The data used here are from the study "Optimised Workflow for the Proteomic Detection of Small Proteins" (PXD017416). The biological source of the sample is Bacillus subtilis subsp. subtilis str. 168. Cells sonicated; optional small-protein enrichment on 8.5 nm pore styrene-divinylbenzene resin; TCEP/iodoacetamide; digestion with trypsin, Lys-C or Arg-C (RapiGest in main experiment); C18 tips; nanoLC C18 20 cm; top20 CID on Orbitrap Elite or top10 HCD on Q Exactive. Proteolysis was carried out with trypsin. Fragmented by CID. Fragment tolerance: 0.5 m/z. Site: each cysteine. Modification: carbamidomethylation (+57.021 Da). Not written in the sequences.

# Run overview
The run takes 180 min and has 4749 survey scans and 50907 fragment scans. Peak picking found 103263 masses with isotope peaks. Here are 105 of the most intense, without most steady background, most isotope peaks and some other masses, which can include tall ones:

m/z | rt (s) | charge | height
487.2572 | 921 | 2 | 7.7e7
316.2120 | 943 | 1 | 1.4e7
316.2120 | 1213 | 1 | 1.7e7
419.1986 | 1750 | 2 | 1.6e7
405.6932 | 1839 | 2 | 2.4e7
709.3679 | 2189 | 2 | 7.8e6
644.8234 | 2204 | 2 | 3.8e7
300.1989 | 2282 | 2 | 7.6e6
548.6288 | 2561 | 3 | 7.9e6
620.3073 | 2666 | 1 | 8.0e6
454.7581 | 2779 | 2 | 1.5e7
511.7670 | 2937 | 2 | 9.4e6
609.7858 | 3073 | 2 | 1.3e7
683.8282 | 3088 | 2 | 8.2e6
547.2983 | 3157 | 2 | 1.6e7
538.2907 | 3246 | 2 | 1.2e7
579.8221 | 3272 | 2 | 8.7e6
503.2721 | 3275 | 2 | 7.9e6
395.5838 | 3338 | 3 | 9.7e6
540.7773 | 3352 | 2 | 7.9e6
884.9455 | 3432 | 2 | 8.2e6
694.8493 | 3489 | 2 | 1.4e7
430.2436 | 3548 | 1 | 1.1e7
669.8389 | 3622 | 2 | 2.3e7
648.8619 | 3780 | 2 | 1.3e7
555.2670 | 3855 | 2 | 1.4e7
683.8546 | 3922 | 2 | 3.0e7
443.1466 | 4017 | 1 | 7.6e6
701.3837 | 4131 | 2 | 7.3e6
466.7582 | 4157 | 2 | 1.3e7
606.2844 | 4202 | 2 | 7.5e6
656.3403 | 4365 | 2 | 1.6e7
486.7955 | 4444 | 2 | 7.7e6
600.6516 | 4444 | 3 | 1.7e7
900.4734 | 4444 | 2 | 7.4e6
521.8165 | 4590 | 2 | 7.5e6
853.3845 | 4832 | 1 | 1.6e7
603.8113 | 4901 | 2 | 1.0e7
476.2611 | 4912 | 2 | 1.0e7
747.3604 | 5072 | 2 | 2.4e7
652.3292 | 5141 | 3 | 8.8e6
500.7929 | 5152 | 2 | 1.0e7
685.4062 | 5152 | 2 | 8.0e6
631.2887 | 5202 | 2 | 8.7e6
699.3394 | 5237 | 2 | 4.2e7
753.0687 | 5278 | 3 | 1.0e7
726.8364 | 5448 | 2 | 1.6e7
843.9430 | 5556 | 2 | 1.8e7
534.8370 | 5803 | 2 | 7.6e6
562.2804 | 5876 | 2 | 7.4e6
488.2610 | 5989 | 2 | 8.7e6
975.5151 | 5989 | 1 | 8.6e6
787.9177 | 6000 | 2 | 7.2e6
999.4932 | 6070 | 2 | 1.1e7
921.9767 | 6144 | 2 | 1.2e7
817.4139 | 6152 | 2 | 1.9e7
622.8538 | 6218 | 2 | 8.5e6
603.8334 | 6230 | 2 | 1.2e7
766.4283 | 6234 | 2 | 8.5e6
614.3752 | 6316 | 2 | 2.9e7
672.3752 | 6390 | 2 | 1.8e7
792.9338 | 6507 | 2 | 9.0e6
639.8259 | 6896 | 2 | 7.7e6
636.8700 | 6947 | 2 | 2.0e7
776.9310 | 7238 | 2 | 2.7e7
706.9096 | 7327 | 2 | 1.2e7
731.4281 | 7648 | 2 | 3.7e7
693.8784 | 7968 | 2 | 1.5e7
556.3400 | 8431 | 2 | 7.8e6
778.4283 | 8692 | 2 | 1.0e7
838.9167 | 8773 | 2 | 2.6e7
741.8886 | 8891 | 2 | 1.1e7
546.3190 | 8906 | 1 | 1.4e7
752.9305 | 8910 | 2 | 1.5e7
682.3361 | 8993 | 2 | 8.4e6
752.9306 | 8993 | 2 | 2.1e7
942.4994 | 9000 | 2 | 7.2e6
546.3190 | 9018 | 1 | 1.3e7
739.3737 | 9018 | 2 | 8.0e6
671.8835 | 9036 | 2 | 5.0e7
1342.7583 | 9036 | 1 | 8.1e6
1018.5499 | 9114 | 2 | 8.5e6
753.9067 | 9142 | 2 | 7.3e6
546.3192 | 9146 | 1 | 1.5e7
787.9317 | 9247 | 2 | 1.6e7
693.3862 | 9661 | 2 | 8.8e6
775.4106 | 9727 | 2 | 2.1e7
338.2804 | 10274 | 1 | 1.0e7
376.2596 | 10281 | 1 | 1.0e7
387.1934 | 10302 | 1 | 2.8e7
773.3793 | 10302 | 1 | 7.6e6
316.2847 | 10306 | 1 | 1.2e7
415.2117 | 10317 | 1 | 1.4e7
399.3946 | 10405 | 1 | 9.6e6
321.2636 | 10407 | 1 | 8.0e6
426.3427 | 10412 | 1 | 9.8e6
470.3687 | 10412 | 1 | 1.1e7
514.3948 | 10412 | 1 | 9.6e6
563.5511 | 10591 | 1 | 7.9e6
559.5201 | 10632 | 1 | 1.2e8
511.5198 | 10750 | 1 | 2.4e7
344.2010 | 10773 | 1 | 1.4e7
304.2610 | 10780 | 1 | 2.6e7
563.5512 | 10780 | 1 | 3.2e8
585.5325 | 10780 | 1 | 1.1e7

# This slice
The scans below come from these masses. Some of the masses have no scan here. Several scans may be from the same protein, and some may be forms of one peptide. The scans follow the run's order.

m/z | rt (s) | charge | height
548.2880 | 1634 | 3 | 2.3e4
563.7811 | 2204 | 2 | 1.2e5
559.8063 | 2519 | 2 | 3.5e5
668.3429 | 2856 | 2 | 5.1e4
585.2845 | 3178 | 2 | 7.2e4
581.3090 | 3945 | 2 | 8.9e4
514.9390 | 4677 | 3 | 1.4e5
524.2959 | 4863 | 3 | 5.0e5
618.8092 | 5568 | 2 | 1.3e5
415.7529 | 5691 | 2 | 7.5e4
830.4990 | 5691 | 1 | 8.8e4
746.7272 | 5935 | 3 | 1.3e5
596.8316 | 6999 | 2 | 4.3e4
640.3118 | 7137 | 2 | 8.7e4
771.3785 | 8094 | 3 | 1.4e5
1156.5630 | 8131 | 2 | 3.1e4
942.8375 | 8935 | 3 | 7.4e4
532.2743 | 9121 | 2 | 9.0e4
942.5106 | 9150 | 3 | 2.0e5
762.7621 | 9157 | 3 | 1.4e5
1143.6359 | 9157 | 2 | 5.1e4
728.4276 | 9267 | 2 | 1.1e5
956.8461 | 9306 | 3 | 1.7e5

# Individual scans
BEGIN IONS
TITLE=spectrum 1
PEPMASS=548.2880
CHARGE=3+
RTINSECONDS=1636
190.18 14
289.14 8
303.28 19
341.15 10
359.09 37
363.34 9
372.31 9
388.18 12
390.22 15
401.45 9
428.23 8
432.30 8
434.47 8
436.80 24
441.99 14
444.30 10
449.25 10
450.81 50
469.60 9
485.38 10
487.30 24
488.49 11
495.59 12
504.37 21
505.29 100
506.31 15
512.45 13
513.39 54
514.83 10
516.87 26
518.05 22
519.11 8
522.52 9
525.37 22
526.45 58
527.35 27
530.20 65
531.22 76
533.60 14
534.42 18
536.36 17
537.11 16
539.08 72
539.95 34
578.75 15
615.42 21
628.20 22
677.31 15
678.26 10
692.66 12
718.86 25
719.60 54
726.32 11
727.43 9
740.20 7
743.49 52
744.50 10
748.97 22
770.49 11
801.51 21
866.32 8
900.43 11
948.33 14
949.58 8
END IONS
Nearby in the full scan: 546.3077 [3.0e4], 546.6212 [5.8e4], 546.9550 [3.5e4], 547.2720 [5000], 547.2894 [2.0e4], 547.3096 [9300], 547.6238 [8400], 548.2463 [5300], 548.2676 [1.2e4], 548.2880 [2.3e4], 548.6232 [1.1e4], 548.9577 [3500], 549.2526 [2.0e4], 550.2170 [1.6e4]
Shortlist:
1. RQEASDNVQQVQIK (99%)
Annotation:
372.31	y6++
388.18	y3
401.45	b7++
450.81	b8++
485.38	b4
487.30	y4
514.83	b9++
536.36	y9++
578.75	b10++
615.42	y5 or y11++
628.20	b11++
692.66	b12++
740.20	b13-H2O++
743.49	y6
744.50	y6 13C
748.97	b13++
801.51	b7
900.43	b8

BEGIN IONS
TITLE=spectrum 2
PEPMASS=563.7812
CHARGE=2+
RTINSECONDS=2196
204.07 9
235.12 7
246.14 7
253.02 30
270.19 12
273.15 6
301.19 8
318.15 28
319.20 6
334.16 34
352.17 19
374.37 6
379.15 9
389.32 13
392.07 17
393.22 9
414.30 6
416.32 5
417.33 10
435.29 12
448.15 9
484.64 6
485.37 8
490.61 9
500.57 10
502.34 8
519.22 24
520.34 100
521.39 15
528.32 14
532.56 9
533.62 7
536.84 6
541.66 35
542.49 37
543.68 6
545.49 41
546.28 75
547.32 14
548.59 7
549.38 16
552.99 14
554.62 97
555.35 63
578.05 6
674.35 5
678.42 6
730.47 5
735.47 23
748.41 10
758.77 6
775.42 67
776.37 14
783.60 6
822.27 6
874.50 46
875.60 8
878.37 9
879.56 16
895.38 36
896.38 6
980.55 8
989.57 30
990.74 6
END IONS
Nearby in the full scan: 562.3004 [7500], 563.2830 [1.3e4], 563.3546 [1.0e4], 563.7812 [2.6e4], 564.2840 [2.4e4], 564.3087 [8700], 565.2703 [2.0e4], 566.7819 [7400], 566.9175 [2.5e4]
Shortlist:
1. HDVPEGIMTK (99%)
Annotation:
235.12	b2-H2O
253.02	b2
318.15	b6++
334.16	b3-H2O
352.17	b3
379.15	y3
549.38	y5
554.62	precursor-H2O++
678.42	y6
730.47	b7-H2O
748.41	b7
775.42	y7
776.37	y7 13C
874.50	y8
875.60	y8 13C
879.56	b8
980.55	b9
989.57	y9
990.74	y9 13C

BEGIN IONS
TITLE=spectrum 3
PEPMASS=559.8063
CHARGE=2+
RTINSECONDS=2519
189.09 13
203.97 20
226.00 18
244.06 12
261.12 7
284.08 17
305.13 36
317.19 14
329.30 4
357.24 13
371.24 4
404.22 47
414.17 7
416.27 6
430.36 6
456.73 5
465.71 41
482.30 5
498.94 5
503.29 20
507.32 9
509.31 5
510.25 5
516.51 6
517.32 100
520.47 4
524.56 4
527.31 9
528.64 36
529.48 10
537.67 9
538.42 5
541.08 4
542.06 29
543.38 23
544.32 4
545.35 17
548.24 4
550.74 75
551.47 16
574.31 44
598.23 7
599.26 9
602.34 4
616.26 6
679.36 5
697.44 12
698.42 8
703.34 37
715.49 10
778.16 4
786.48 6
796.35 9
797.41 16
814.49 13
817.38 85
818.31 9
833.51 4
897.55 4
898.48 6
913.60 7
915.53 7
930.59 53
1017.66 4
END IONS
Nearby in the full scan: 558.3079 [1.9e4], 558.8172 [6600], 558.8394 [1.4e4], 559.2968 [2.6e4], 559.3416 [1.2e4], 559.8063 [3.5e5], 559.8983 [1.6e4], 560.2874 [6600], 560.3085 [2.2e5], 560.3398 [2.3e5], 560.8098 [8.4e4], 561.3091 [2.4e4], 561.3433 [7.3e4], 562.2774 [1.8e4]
Shortlist:
1. TSLNEAVVTGK (99%)
Annotation:
189.09	b2
203.97	y2
284.08	b3-H2O
305.13	y3
404.22	y4
416.27	b4
465.71	y9++
503.29	y5
509.31	y10++
527.31	b5-H2O
545.35	b5
550.74	precursor-H2O++
574.31	y6
598.23	b6-H2O
599.26	b6-NH3
616.26	b6
703.34	y7
786.48	a8
796.35	b8-H2O
797.41	b8-NH3
814.49	b8
817.38	y8
818.31	y8 13C
897.55	b9-H2O
898.48	b9-NH3
915.53	b9
930.59	y9
1017.66	y10

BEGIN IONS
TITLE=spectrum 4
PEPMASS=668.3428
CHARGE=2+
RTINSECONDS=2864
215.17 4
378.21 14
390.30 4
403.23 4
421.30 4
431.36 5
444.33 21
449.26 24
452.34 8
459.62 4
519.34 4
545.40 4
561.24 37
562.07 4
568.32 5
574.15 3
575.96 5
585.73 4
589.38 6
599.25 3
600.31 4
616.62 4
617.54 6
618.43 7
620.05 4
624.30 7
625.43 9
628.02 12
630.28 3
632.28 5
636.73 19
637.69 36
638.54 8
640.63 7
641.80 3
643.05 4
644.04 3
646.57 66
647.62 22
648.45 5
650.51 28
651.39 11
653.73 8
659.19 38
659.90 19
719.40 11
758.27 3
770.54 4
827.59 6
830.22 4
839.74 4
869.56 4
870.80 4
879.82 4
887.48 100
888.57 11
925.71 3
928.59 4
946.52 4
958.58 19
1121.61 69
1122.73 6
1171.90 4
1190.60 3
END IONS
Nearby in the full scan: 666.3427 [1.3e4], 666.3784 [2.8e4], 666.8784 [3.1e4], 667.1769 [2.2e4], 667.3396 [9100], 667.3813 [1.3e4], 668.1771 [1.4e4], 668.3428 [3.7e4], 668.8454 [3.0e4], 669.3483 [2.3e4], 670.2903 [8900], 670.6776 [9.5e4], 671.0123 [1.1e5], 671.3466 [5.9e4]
Shortlist:
1. TIYAPATVEDQK (99%)
Annotation:
215.17	b2
378.21	b3
390.30	y3
421.30	a4
431.36	b4-H2O
444.33	y8++
449.26	b4
519.34	y4
561.24	y10++
589.38	a6
618.43	y5
659.19	precursor-H2O++
719.40	y6
869.56	y8-H2O
887.48	y8
888.57	y8 13C
928.59	b9-H2O
946.52	b9
958.58	y9
1121.61	y10
1122.73	y10 13C

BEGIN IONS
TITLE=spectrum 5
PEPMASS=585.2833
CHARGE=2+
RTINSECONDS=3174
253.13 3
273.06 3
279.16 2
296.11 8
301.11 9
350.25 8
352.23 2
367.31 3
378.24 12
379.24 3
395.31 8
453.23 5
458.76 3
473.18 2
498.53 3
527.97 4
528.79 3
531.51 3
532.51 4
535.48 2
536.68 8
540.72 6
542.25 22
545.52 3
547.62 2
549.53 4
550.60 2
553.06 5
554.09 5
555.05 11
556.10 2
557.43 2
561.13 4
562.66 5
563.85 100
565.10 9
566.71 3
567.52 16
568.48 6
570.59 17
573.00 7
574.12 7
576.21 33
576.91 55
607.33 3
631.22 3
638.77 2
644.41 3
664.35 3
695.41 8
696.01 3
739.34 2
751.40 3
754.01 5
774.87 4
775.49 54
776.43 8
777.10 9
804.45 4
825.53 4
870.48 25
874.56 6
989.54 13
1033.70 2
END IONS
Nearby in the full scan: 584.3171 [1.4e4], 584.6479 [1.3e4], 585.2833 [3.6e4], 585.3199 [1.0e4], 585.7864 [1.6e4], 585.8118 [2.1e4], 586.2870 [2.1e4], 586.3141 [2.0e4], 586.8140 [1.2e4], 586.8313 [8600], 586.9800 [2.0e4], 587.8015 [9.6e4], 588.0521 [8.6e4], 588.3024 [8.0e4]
Against scan 2, the neutral mass is about 43.00 Da heavier. The peaks in common include scan 2's y7, y8 and y9. Shifted by that mass: scan 2's b2 to 296.11, b3 to 395.31.
Shortlist:
1. (carb)-HDVPEGIMTK (90%)
Annotation:
296.11	b2
367.31	a3
378.24	b3-NH3
395.31	b3
576.21	precursor-H2O++
775.49	y7
776.43	y7 13C
874.56	y8
989.54	y9

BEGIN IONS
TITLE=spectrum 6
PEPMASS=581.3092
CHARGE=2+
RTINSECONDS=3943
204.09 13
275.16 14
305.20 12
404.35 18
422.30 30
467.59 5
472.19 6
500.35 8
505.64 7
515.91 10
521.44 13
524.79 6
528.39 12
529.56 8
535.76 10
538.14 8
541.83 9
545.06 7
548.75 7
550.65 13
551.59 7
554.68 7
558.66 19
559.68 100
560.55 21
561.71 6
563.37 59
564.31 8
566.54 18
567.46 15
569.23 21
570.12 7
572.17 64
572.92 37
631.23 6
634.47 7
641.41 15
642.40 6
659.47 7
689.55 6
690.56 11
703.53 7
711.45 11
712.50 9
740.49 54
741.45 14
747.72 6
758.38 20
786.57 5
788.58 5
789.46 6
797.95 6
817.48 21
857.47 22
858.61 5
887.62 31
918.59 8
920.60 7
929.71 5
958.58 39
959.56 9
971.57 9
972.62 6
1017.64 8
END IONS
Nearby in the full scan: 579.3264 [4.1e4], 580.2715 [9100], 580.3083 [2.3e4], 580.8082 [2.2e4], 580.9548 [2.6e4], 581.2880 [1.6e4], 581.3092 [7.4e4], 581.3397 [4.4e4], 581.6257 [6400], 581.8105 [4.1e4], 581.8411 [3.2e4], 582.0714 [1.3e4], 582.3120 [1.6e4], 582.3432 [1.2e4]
Against scan 3, this peptide measures about 43.01 Da heavier. The peaks in common include scan 3's y3, y4, y7, y8 and y10. Shifted by that mass: that scan's b6 to 659.47, b8 to 857.47, b9 to 958.58.
Shortlist:
1. (carb)-TSLNEAVVTGK (85%)
Annotation:
204.09	a2 or y2
305.20	y3
404.35	y4
572.17	precursor-H2O++
641.41	b6-H2O
659.47	b6
703.53	y7
758.38	b7
817.48	y8
857.47	b8
858.61	b8 13C
958.58	b9
959.56	b9 13C
1017.64	y10

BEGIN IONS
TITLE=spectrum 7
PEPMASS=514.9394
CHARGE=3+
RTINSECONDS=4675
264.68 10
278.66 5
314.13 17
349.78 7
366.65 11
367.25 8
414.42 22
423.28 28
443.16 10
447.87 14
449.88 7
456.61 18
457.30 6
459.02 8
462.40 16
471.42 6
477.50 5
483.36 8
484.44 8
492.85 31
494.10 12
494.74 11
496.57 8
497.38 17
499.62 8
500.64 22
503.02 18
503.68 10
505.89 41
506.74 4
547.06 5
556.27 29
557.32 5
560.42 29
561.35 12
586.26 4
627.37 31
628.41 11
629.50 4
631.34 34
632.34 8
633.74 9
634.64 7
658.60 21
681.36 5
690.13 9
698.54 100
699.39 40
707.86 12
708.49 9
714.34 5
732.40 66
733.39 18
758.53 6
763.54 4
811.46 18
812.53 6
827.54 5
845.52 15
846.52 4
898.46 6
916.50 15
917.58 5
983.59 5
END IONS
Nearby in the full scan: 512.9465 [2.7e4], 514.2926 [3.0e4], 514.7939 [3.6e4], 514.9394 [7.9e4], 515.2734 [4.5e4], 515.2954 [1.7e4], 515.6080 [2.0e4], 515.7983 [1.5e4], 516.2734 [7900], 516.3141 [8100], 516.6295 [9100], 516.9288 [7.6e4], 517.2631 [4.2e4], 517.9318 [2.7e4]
Shortlist:
1. (carb)-DRQIAALTAHFEK (70%)
Annotation:
278.66	b4++
314.13	b5++
349.78	b6++
366.65	y6++
414.42	y7-H2O++
423.28	y3
443.16	b3
447.87	b8-H2O++
459.02	y8++
462.40	y12+++
483.36	b9-H2O++
494.74	y9++
556.27	b4
557.32	b4 13C
560.42	y4
561.35	y4 13C
627.37	b5
628.41	b5 13C
631.34	y5
632.34	y5 13C
681.36	b6-NH3
698.54	b6
699.39	b6 13C
732.40	y6
733.39	y6 13C
811.46	b7
812.53	b7 13C
845.52	y7
846.52	y7 13C
898.46	y8-H2O
916.50	y8
917.58	y8 13C
983.59	b9

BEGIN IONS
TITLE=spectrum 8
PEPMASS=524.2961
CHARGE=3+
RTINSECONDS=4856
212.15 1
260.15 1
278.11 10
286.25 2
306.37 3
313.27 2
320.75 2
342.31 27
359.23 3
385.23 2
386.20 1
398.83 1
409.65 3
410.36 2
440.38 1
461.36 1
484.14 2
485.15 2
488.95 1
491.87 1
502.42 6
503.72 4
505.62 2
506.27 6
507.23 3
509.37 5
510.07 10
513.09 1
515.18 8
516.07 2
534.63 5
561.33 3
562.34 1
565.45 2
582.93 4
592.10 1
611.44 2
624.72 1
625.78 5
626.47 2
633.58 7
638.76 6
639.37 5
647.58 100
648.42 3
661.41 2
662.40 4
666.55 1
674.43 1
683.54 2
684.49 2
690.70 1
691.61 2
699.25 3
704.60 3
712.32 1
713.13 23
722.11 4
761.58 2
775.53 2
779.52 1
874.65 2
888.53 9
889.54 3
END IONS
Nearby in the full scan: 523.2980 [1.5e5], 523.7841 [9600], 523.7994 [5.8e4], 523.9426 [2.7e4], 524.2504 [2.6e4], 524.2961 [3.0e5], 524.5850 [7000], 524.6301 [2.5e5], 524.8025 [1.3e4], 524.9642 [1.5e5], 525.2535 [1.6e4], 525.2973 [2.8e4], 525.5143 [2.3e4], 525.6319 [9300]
Shortlist:
1. (carb)-LRRVDITLGPEMK (85%)
Annotation:
278.11	y2
313.27	b2
342.31	b5++
502.42	y9++
534.63	b9++
561.33	y5
562.34	y5 13C
582.93	b10++
647.58	b11++
683.54	b5
713.13	b12++
888.53	y8
889.54	y8 13C

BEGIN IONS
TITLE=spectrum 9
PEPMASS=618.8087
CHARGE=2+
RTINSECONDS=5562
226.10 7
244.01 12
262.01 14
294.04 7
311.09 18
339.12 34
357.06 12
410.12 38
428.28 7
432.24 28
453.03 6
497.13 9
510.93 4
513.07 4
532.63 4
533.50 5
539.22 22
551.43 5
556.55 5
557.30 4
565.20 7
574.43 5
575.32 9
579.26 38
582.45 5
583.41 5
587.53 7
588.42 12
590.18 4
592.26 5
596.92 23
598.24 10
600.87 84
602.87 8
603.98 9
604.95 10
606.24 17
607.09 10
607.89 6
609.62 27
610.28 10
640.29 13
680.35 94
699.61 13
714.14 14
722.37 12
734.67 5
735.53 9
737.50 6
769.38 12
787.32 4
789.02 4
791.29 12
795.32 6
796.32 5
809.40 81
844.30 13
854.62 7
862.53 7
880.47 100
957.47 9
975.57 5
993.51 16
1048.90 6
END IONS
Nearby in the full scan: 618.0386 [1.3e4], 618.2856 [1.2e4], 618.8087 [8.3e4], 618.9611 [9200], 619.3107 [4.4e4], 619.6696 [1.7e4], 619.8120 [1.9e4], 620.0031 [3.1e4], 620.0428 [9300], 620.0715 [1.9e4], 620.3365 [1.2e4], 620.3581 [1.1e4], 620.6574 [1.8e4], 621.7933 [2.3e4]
Shortlist:
1. ENIAETFGLDK (99%)
Annotation:
226.10	b2-H2O
244.01	b2
262.01	y2
339.12	b3-H2O
357.06	b3
410.12	b4-H2O
428.28	b4
432.24	y4
539.22	b5-H2O
579.26	y5
609.62	precursor-H2O++
640.29	b6-H2O
680.35	y6
787.32	b7-H2O
809.40	y7
844.30	b8-H2O
880.47	y8
957.47	b9-H2O
993.51	y9

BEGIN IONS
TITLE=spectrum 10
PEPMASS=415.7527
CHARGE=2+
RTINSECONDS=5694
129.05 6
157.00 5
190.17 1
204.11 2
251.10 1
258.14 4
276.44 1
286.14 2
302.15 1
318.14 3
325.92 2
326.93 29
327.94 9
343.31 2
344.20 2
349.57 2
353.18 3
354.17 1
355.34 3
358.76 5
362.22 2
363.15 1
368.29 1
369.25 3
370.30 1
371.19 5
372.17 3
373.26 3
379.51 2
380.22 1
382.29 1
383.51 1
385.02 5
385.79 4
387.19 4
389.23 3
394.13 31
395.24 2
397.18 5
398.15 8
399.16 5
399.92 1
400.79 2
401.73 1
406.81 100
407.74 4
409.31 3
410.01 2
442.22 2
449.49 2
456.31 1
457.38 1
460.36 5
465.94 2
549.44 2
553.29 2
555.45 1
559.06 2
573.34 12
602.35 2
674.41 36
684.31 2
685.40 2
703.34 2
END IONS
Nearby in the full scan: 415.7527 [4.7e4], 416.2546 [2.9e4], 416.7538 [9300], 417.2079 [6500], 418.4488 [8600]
Shortlist:
1. (carb)-ITLAIEK (90%)
Annotation:
157.00	b1
343.31	a3
353.18	b3-H2O
389.23	y3
406.81	precursor-H2O++
460.36	y4
573.34	y5
674.41	y6
684.31	b6

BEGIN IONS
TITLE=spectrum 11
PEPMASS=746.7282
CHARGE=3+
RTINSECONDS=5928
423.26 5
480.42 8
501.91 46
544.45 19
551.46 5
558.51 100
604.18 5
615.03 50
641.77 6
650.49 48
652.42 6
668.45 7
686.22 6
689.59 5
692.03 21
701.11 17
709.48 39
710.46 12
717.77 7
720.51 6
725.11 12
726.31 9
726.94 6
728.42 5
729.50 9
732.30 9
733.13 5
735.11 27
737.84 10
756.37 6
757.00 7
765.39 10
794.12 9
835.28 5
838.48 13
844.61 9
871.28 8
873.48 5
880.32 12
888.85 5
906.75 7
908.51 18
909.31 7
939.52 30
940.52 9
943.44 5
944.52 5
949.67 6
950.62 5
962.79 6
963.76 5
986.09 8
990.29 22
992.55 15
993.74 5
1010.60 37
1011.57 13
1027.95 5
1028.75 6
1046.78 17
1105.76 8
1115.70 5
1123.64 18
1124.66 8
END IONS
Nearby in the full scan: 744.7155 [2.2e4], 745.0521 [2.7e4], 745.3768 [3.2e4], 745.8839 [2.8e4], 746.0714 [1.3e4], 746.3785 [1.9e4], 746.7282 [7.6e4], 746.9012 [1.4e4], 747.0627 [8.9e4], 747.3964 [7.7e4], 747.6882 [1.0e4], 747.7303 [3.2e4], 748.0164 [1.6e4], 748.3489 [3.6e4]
Shortlist:
1. (carb)-RFHAIGYNILATEGTAGYLK (60%)
Annotation:
423.26	y3
480.42	y4
501.91	b8++
551.46	y5
558.51	b9++
615.03	b10++
650.49	b11++
652.42	y6
668.45	b5
701.11	b12++
709.48	y7
710.46	y7 13C
765.39	b13++
794.12	b14++
838.48	y8
844.61	b15++
880.32	b16++
908.51	b17++
939.52	y9
940.52	y9 13C
990.29	b18++
992.55	y10-H2O
993.74	y10-H2O 13C
1010.60	y10
1011.57	y10 13C
1046.78	b19++
1115.70	b9
1123.64	y11
1124.66	y11 13C

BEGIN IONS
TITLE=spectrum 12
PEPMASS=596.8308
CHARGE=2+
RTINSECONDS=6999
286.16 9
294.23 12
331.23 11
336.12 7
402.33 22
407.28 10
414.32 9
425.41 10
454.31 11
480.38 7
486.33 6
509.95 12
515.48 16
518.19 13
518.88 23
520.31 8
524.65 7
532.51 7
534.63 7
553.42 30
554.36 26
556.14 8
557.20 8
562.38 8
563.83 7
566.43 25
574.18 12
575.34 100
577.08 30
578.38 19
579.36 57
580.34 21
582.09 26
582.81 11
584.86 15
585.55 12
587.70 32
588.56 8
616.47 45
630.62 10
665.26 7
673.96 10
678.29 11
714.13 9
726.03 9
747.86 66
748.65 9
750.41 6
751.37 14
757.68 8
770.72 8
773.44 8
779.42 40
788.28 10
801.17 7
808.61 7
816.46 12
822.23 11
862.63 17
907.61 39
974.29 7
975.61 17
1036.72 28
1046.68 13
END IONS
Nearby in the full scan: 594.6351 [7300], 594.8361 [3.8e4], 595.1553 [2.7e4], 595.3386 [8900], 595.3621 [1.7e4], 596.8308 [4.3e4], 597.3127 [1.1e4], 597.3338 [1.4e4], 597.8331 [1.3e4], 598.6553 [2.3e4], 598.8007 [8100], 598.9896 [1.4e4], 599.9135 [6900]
Shortlist:
1. (carb)-IEQYTIALAK (85%)
Annotation:
286.16	b2
331.23	y3
402.33	y4
414.32	b3
454.31	y8++
515.48	y5
518.88	y9++
587.70	precursor-H2O++
616.47	y6
678.29	b5
773.44	b6-H2O
779.42	y7
862.63	b7
907.61	y8
975.61	b8
1036.72	y9
1046.68	b9

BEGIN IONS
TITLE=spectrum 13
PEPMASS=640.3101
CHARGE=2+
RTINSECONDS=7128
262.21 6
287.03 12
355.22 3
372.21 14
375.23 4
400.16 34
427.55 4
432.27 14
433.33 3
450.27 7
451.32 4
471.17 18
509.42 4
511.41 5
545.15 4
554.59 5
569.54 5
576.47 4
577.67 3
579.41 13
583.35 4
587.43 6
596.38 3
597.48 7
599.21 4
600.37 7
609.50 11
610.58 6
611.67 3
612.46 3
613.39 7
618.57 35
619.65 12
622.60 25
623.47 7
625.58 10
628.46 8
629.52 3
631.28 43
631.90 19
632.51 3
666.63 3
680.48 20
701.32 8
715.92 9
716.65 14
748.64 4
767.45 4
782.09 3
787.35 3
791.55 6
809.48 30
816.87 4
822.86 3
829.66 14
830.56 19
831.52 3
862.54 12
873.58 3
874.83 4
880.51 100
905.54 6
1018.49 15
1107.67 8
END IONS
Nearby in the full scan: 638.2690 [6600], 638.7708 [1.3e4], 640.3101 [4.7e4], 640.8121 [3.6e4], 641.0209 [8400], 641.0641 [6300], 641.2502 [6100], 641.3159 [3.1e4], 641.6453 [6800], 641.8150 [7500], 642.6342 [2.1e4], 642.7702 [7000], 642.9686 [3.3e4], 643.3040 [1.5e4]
Relative to scan 9, this peptide measures about 43.00 Da heavier. The peaks in common include scan 9's y2, y4, y5, y6, y7 and y8. Moved by the same mass: that scan's b2 to 287.03, b3 to 400.16, b4 to 471.17.
Shortlist:
1. (carb)-ENIAETFGLDK (90%)
Annotation:
262.21	y2
287.03	b2
372.21	a3
375.23	y3
400.16	b3
432.27	y4
433.33	y4 13C
471.17	b4
579.41	y5
583.35	b5-NH3
600.37	b5
631.28	precursor-H2O++
680.48	y6
701.32	b6
791.55	y7-H2O
809.48	y7
830.56	b7-H2O
862.54	y8-H2O
880.51	y8
905.54	b8
1018.49	b9
1107.67	y10

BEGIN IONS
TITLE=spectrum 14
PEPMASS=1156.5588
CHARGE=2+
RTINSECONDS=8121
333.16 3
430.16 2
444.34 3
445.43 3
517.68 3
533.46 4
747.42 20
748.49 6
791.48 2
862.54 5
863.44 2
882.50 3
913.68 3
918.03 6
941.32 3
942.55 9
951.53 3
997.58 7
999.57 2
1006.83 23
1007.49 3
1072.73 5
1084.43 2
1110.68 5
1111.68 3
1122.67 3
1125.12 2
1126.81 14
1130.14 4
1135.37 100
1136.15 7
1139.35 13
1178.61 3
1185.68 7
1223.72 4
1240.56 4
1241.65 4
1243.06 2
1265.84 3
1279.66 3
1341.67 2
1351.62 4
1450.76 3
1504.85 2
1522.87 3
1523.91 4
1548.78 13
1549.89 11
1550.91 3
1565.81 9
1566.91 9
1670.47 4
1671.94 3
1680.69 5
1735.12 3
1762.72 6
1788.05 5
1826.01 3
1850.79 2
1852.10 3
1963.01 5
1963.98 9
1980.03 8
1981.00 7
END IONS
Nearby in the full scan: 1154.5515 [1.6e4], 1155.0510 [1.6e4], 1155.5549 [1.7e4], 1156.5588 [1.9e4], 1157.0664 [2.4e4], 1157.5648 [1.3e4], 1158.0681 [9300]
Shortlist:
1. (carb)-AADEGYASYRLPIDTIAEWK (85%)
Annotation:
333.16	y2
430.16	b4
444.34	y3-H2O
533.46	y4
747.42	y6
748.49	y6 13C
862.54	y7
863.44	y7 13C
913.68	y15++
1006.83	y17++
1072.73	y9
1185.68	y10
1223.72	b11-NH3
1240.56	b11
1241.65	b11 13C
1450.76	b13
1504.85	y12
1548.78	b14-NH3
1549.89	b14-NH3 13C
1565.81	b14
1566.91	b14 13C
1826.01	y15
1963.01	b18-NH3
1980.03	b18
1981.00	b18 13C

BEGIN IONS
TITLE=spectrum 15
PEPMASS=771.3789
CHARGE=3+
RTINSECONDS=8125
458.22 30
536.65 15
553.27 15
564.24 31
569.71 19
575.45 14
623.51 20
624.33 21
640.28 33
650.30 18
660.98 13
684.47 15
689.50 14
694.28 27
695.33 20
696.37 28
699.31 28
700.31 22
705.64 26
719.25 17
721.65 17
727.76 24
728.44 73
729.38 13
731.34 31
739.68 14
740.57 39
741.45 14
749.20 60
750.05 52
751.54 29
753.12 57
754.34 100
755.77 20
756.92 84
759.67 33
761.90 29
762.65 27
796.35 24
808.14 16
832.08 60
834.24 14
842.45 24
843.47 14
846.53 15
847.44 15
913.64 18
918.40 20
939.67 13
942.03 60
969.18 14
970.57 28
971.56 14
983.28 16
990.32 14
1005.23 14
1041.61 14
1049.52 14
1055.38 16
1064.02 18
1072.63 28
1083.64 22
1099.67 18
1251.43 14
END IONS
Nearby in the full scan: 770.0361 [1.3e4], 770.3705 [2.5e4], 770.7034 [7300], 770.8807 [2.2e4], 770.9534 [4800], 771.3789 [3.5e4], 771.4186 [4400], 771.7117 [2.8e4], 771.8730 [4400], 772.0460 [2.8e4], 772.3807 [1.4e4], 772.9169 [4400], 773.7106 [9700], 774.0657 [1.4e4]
Shortlist:
1. (carb)-AADEGYASYRLPIDTIAEWK (85%)
Annotation:
564.24	b10++
650.30	b6
753.12	y12++
796.35	y13++
808.14	b8
832.08	y14++
834.24	b15++
913.64	y15++
942.03	y16++
1064.02	y18++
1072.63	y9
1083.64	b19++
1099.67	y19++

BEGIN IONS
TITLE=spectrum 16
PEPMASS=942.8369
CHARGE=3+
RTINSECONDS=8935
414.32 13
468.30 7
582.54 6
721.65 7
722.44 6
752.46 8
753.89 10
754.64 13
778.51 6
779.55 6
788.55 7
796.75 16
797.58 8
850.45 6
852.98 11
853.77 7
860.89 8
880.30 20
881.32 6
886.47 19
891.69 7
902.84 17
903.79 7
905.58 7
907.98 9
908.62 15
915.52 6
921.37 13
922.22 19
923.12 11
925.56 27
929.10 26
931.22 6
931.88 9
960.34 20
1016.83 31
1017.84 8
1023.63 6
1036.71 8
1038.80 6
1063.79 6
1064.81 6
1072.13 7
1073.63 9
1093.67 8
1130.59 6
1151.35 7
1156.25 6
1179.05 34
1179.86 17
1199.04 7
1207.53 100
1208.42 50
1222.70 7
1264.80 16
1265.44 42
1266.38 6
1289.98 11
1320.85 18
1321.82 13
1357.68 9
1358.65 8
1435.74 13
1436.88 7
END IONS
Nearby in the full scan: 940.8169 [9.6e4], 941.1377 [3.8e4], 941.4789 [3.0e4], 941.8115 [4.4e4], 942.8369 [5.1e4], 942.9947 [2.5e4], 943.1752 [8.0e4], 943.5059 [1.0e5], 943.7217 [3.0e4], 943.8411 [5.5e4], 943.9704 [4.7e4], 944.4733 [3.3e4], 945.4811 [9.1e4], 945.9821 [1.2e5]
Shortlist:
1. IGQDGPNLLDVIRN(deam)GEAQFVINTLTK (95%)
Annotation:
414.32	b4
753.89	b14++ or y20+++
778.51	b8-NH3
788.55	y7
796.75	y14++
852.98	y15++
886.47	y24+++
902.84	y16++
908.62	b9
960.34	y17++
1016.83	y18++
1023.63	b10
1063.79	y9
1179.05	y21++
1207.53	y22++
1264.80	y23++
1320.85	y12
1321.82	y12 13C
1357.68	y25++
1435.74	y13
1436.88	y13 13C

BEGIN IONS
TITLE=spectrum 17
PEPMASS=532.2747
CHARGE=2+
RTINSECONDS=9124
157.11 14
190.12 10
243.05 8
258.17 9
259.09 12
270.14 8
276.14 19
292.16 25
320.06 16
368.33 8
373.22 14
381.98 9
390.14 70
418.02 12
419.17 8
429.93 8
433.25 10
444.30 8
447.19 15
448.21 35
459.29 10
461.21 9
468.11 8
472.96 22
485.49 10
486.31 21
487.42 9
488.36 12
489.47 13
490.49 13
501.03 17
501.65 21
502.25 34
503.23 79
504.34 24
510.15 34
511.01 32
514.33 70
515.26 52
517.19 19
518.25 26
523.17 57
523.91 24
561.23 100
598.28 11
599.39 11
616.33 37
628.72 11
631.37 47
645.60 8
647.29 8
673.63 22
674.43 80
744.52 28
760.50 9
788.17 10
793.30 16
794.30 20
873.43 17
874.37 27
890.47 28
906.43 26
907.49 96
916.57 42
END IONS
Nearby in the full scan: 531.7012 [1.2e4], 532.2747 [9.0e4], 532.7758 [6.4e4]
Shortlist:
1. (carb)-IYQLLNQE (90%)
Annotation:
157.11	b1
243.05	y4-H2O++
259.09	y2-NH3
276.14	y2
292.16	a2
320.06	b2
390.14	y3
448.21	b3
503.23	y4
504.34	y4 13C
523.17	precursor-H2O++
561.23	b4
598.28	y5-H2O
616.33	y5
674.43	b5
744.52	y6
907.49	y7
916.57	b7

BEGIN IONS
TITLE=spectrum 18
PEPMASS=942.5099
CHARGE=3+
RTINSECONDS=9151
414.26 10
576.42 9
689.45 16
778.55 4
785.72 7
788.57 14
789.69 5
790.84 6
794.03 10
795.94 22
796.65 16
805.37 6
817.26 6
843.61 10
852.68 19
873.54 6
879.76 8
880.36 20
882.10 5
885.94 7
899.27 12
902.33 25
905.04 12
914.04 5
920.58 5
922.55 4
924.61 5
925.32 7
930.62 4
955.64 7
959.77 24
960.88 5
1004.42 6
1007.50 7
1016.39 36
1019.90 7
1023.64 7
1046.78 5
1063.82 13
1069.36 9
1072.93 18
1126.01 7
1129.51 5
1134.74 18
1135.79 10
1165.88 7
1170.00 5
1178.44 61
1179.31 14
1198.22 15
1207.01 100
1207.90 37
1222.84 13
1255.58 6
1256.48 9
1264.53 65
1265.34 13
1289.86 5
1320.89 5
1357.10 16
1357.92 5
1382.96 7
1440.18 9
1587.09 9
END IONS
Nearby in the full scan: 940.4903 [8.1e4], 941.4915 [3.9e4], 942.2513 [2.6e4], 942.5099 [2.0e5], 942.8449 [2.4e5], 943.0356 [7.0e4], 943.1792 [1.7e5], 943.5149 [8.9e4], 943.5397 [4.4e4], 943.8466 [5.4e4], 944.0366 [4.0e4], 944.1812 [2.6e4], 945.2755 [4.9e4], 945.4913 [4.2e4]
Relative to scan 16, this peptide measures about 0.98 Da lighter. Shared peaks include scan 16's b4, b10, y7, y9, y12, y15++, y18++ and y23++.
Shortlist:
1. IGQDGPNLLDVIRNGEAQFVINTLTK (99%)
Annotation:
414.26	b4
576.42	y5
689.45	y6
778.55	b8-NH3
788.57	y7
789.69	y7 13C
795.94	y14++
843.61	y15-H2O++ or y23+++
852.68	y15++
882.10	b17++
902.33	y16++
905.04	y25+++
959.77	y17++
1016.39	y18++
1019.90	b19++
1023.64	b10
1063.82	y9
1069.36	b20++
1072.93	y19++
1126.01	b21++
1134.74	y10
1135.79	y10 13C
1178.44	y21++
1207.01	y22++
1264.53	y23++
1289.86	b24++
1320.89	y12
1357.10	y25++

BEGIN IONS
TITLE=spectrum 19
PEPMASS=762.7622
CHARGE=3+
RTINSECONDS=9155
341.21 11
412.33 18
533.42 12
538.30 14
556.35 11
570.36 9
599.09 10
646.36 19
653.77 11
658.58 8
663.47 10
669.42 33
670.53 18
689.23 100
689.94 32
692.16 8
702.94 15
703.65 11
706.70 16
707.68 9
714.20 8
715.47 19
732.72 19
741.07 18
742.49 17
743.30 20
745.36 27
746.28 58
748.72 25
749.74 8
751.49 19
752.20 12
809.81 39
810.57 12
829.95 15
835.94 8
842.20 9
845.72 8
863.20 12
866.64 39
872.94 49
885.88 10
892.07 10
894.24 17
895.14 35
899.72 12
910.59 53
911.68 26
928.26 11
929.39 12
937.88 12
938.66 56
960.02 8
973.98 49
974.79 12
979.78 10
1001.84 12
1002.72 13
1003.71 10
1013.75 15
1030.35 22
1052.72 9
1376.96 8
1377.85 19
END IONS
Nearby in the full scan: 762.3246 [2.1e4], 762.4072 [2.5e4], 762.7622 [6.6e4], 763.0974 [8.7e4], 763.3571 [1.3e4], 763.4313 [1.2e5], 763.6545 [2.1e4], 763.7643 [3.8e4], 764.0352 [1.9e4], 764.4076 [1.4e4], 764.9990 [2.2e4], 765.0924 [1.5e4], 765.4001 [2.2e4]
Shortlist:
1. (carb)-ALIASGIQIPNYGSVLLTVADK (90%)
Annotation:
341.21	b3
412.33	b4
533.42	y5
538.30	b6-H2O
556.35	b6
646.36	y6
669.42	b7
670.53	b7 13C
689.23	y13++
742.49	y7-NH3
745.36	y14++
809.81	y15++
910.59	b9
911.68	b9 13C
928.26	b18++
973.98	y19++
1002.72	y10
1003.71	y10 13C
1030.35	y20++
1376.96	y13

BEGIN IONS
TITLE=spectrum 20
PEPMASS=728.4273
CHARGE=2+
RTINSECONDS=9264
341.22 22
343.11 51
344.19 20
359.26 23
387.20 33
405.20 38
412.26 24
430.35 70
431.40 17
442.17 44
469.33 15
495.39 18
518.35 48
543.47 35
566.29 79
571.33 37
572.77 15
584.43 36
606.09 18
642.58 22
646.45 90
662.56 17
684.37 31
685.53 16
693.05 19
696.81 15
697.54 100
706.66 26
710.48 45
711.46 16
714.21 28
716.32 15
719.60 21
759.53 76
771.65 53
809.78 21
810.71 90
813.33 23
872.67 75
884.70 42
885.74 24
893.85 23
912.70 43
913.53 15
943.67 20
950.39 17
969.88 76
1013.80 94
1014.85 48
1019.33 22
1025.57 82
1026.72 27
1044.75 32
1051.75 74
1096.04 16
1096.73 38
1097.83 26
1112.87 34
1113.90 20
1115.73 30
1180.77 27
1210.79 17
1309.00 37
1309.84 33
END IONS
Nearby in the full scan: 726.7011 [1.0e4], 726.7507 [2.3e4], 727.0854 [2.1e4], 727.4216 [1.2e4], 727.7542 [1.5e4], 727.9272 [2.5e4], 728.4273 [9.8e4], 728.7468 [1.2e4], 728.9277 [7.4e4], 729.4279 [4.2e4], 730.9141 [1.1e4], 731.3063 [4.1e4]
Shortlist:
1. (carb)-ALIATAILQLEEK (85%)
Annotation:
341.22	b3
405.20	y3
412.26	b4
495.39	b5-H2O
518.35	y4
584.43	b6
606.09	y11-H2O++
646.45	y5
697.54	b7
719.60	precursor-H2O++
759.53	y6
810.71	b8
872.67	y7
943.67	y8
1044.75	y9
1051.75	b10
1115.73	y10
1180.77	b11
1210.79	y11-H2O

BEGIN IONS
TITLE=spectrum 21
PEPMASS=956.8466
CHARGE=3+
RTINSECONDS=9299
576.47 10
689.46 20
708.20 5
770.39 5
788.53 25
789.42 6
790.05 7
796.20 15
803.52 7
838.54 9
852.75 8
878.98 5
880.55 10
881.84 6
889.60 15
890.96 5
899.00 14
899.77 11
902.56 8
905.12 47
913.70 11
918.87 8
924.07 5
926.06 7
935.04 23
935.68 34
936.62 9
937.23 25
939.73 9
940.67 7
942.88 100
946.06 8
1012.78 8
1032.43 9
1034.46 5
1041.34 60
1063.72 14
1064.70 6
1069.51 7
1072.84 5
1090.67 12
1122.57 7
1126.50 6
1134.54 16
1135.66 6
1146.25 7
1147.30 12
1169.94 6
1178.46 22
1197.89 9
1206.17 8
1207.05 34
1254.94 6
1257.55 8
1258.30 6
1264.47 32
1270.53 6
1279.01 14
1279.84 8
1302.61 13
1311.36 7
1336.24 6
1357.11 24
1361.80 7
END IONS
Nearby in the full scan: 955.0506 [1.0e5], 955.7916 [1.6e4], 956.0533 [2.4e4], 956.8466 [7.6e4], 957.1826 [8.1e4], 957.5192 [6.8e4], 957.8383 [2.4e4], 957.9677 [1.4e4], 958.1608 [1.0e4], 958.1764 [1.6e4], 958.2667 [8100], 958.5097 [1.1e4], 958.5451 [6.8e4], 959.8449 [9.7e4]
Against scan 18, this peptide measures about 43.01 Da heavier. Recurring here: that scan's y14++, y15++, y19++, y21++, y22++, y23++, y25++ and y25+++. Shifted by that mass, divided by the ion's charge: that scan's b19++ to 1041.34, b20++ to 1090.67, b21++ to 1147.30, b24++ to 1311.36.
Shortlist:
1. (carb)-IGQDGPNLLDVIRNGEAQFVINTLTK (70%)
Annotation:
576.47	y5
689.46	y6
788.53	y7
789.42	y7 13C
796.20	y14++
803.52	b15++
838.54	b8
852.75	y15++
905.12	y25+++
935.68	y8
936.62	y8 13C
1041.34	b19++
1063.72	y9
1064.70	y9 13C
1072.84	y19++
1090.67	b20++
1134.54	y10
1135.66	y10 13C
1147.30	b21++
1178.46	y21++
1197.89	y22-H2O++
1207.05	y22++
1254.94	b23++
1264.47	y23++
1311.36	b24++
1357.11	y25++
1361.80	b25++

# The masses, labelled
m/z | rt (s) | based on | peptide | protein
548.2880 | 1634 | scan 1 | RQEASDNVQQVQIK | pgpH
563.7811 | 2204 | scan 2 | HDVPEGIMTK | accD
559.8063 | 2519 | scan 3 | TSLNEAVVTGK | accD
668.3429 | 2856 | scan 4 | TIYAPATVEDQK | pgpH
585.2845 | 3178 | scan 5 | (carb)-HDVPEGIMTK | accD
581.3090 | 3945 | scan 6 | (carb)-TSLNEAVVTGK | accD
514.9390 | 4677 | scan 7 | (carb)-DRQIAALTAHFEK (uncertain) | ydgI, if the peptide is right
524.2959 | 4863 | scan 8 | (carb)-LRRVDITLGPEMK | pyrAB
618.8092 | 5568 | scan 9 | ENIAETFGLDK | ydgI
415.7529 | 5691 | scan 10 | (carb)-ITLAIEK | accD
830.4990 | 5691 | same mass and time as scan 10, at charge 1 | (carb)-ITLAIEK | accD
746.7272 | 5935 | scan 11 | (carb)-RFHAIGYNILATEGTAGYLK (uncertain) | pyrAB, if the peptide is right
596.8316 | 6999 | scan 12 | (carb)-IEQYTIALAK | pyrAB
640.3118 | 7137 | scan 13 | (carb)-ENIAETFGLDK | ydgI
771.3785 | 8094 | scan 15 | (carb)-AADEGYASYRLPIDTIAEWK | ydgI
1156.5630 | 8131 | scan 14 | (carb)-AADEGYASYRLPIDTIAEWK | ydgI
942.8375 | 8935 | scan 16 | IGQDGPNLLDVIRN(deam)GEAQFVINTLTK | pyrAB
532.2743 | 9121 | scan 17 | (carb)-IYQLLNQE | pbpX
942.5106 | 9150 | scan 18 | IGQDGPNLLDVIRNGEAQFVINTLTK | pyrAB
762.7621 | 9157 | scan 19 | (carb)-ALIASGIQIPNYGSVLLTVADK | pyrAB
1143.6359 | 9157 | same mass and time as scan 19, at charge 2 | (carb)-ALIASGIQIPNYGSVLLTVADK | pyrAB
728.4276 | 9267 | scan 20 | (carb)-ALIATAILQLEEK | pbpX
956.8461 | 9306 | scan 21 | (carb)-IGQDGPNLLDVIRNGEAQFVINTLTK (uncertain) | pyrAB, if the peptide is right

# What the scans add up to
- Scans 1 and 4: 2 peptides of Cyclic-di-AMP phosphodiesterase PgpH (pgpH, P46344). These scans cover residues 60-71 and 231-244 of its 711 residues.
- Scans 2, 3, 5, 6 and 10: 3 peptides of Acetyl-coenzyme A carboxylase carboxyl transferase subunit beta (accD, C0SP93). These scans cover residues 22-31, 104-114 and 144-150 of its 290 residues.
- Scans 8, 12, 16, 18 and 19: 4 peptides of Carbamoyl phosphate synthase pyrimidine-specific large chain (pyrAB, P25994). These scans cover residues 800-809, 893-905, 924-945 and 987-1012 of its 1071 residues. Scans 11 and 21 may belong here too.
- Scans 9, 13, 14 and 15: 2 peptides of Putative NAD(P)H nitroreductase YdgI (ydgI, P96707). These scans cover residues 166-176 and 190-209 of its 209 residues. Scan 7 may belong here too.
- Scans 17 and 20: 2 peptides of Putative penicillin-binding protein PbpX (pbpX, O31773). These scans cover residues 138-150 and 384-391 of its 391 residues.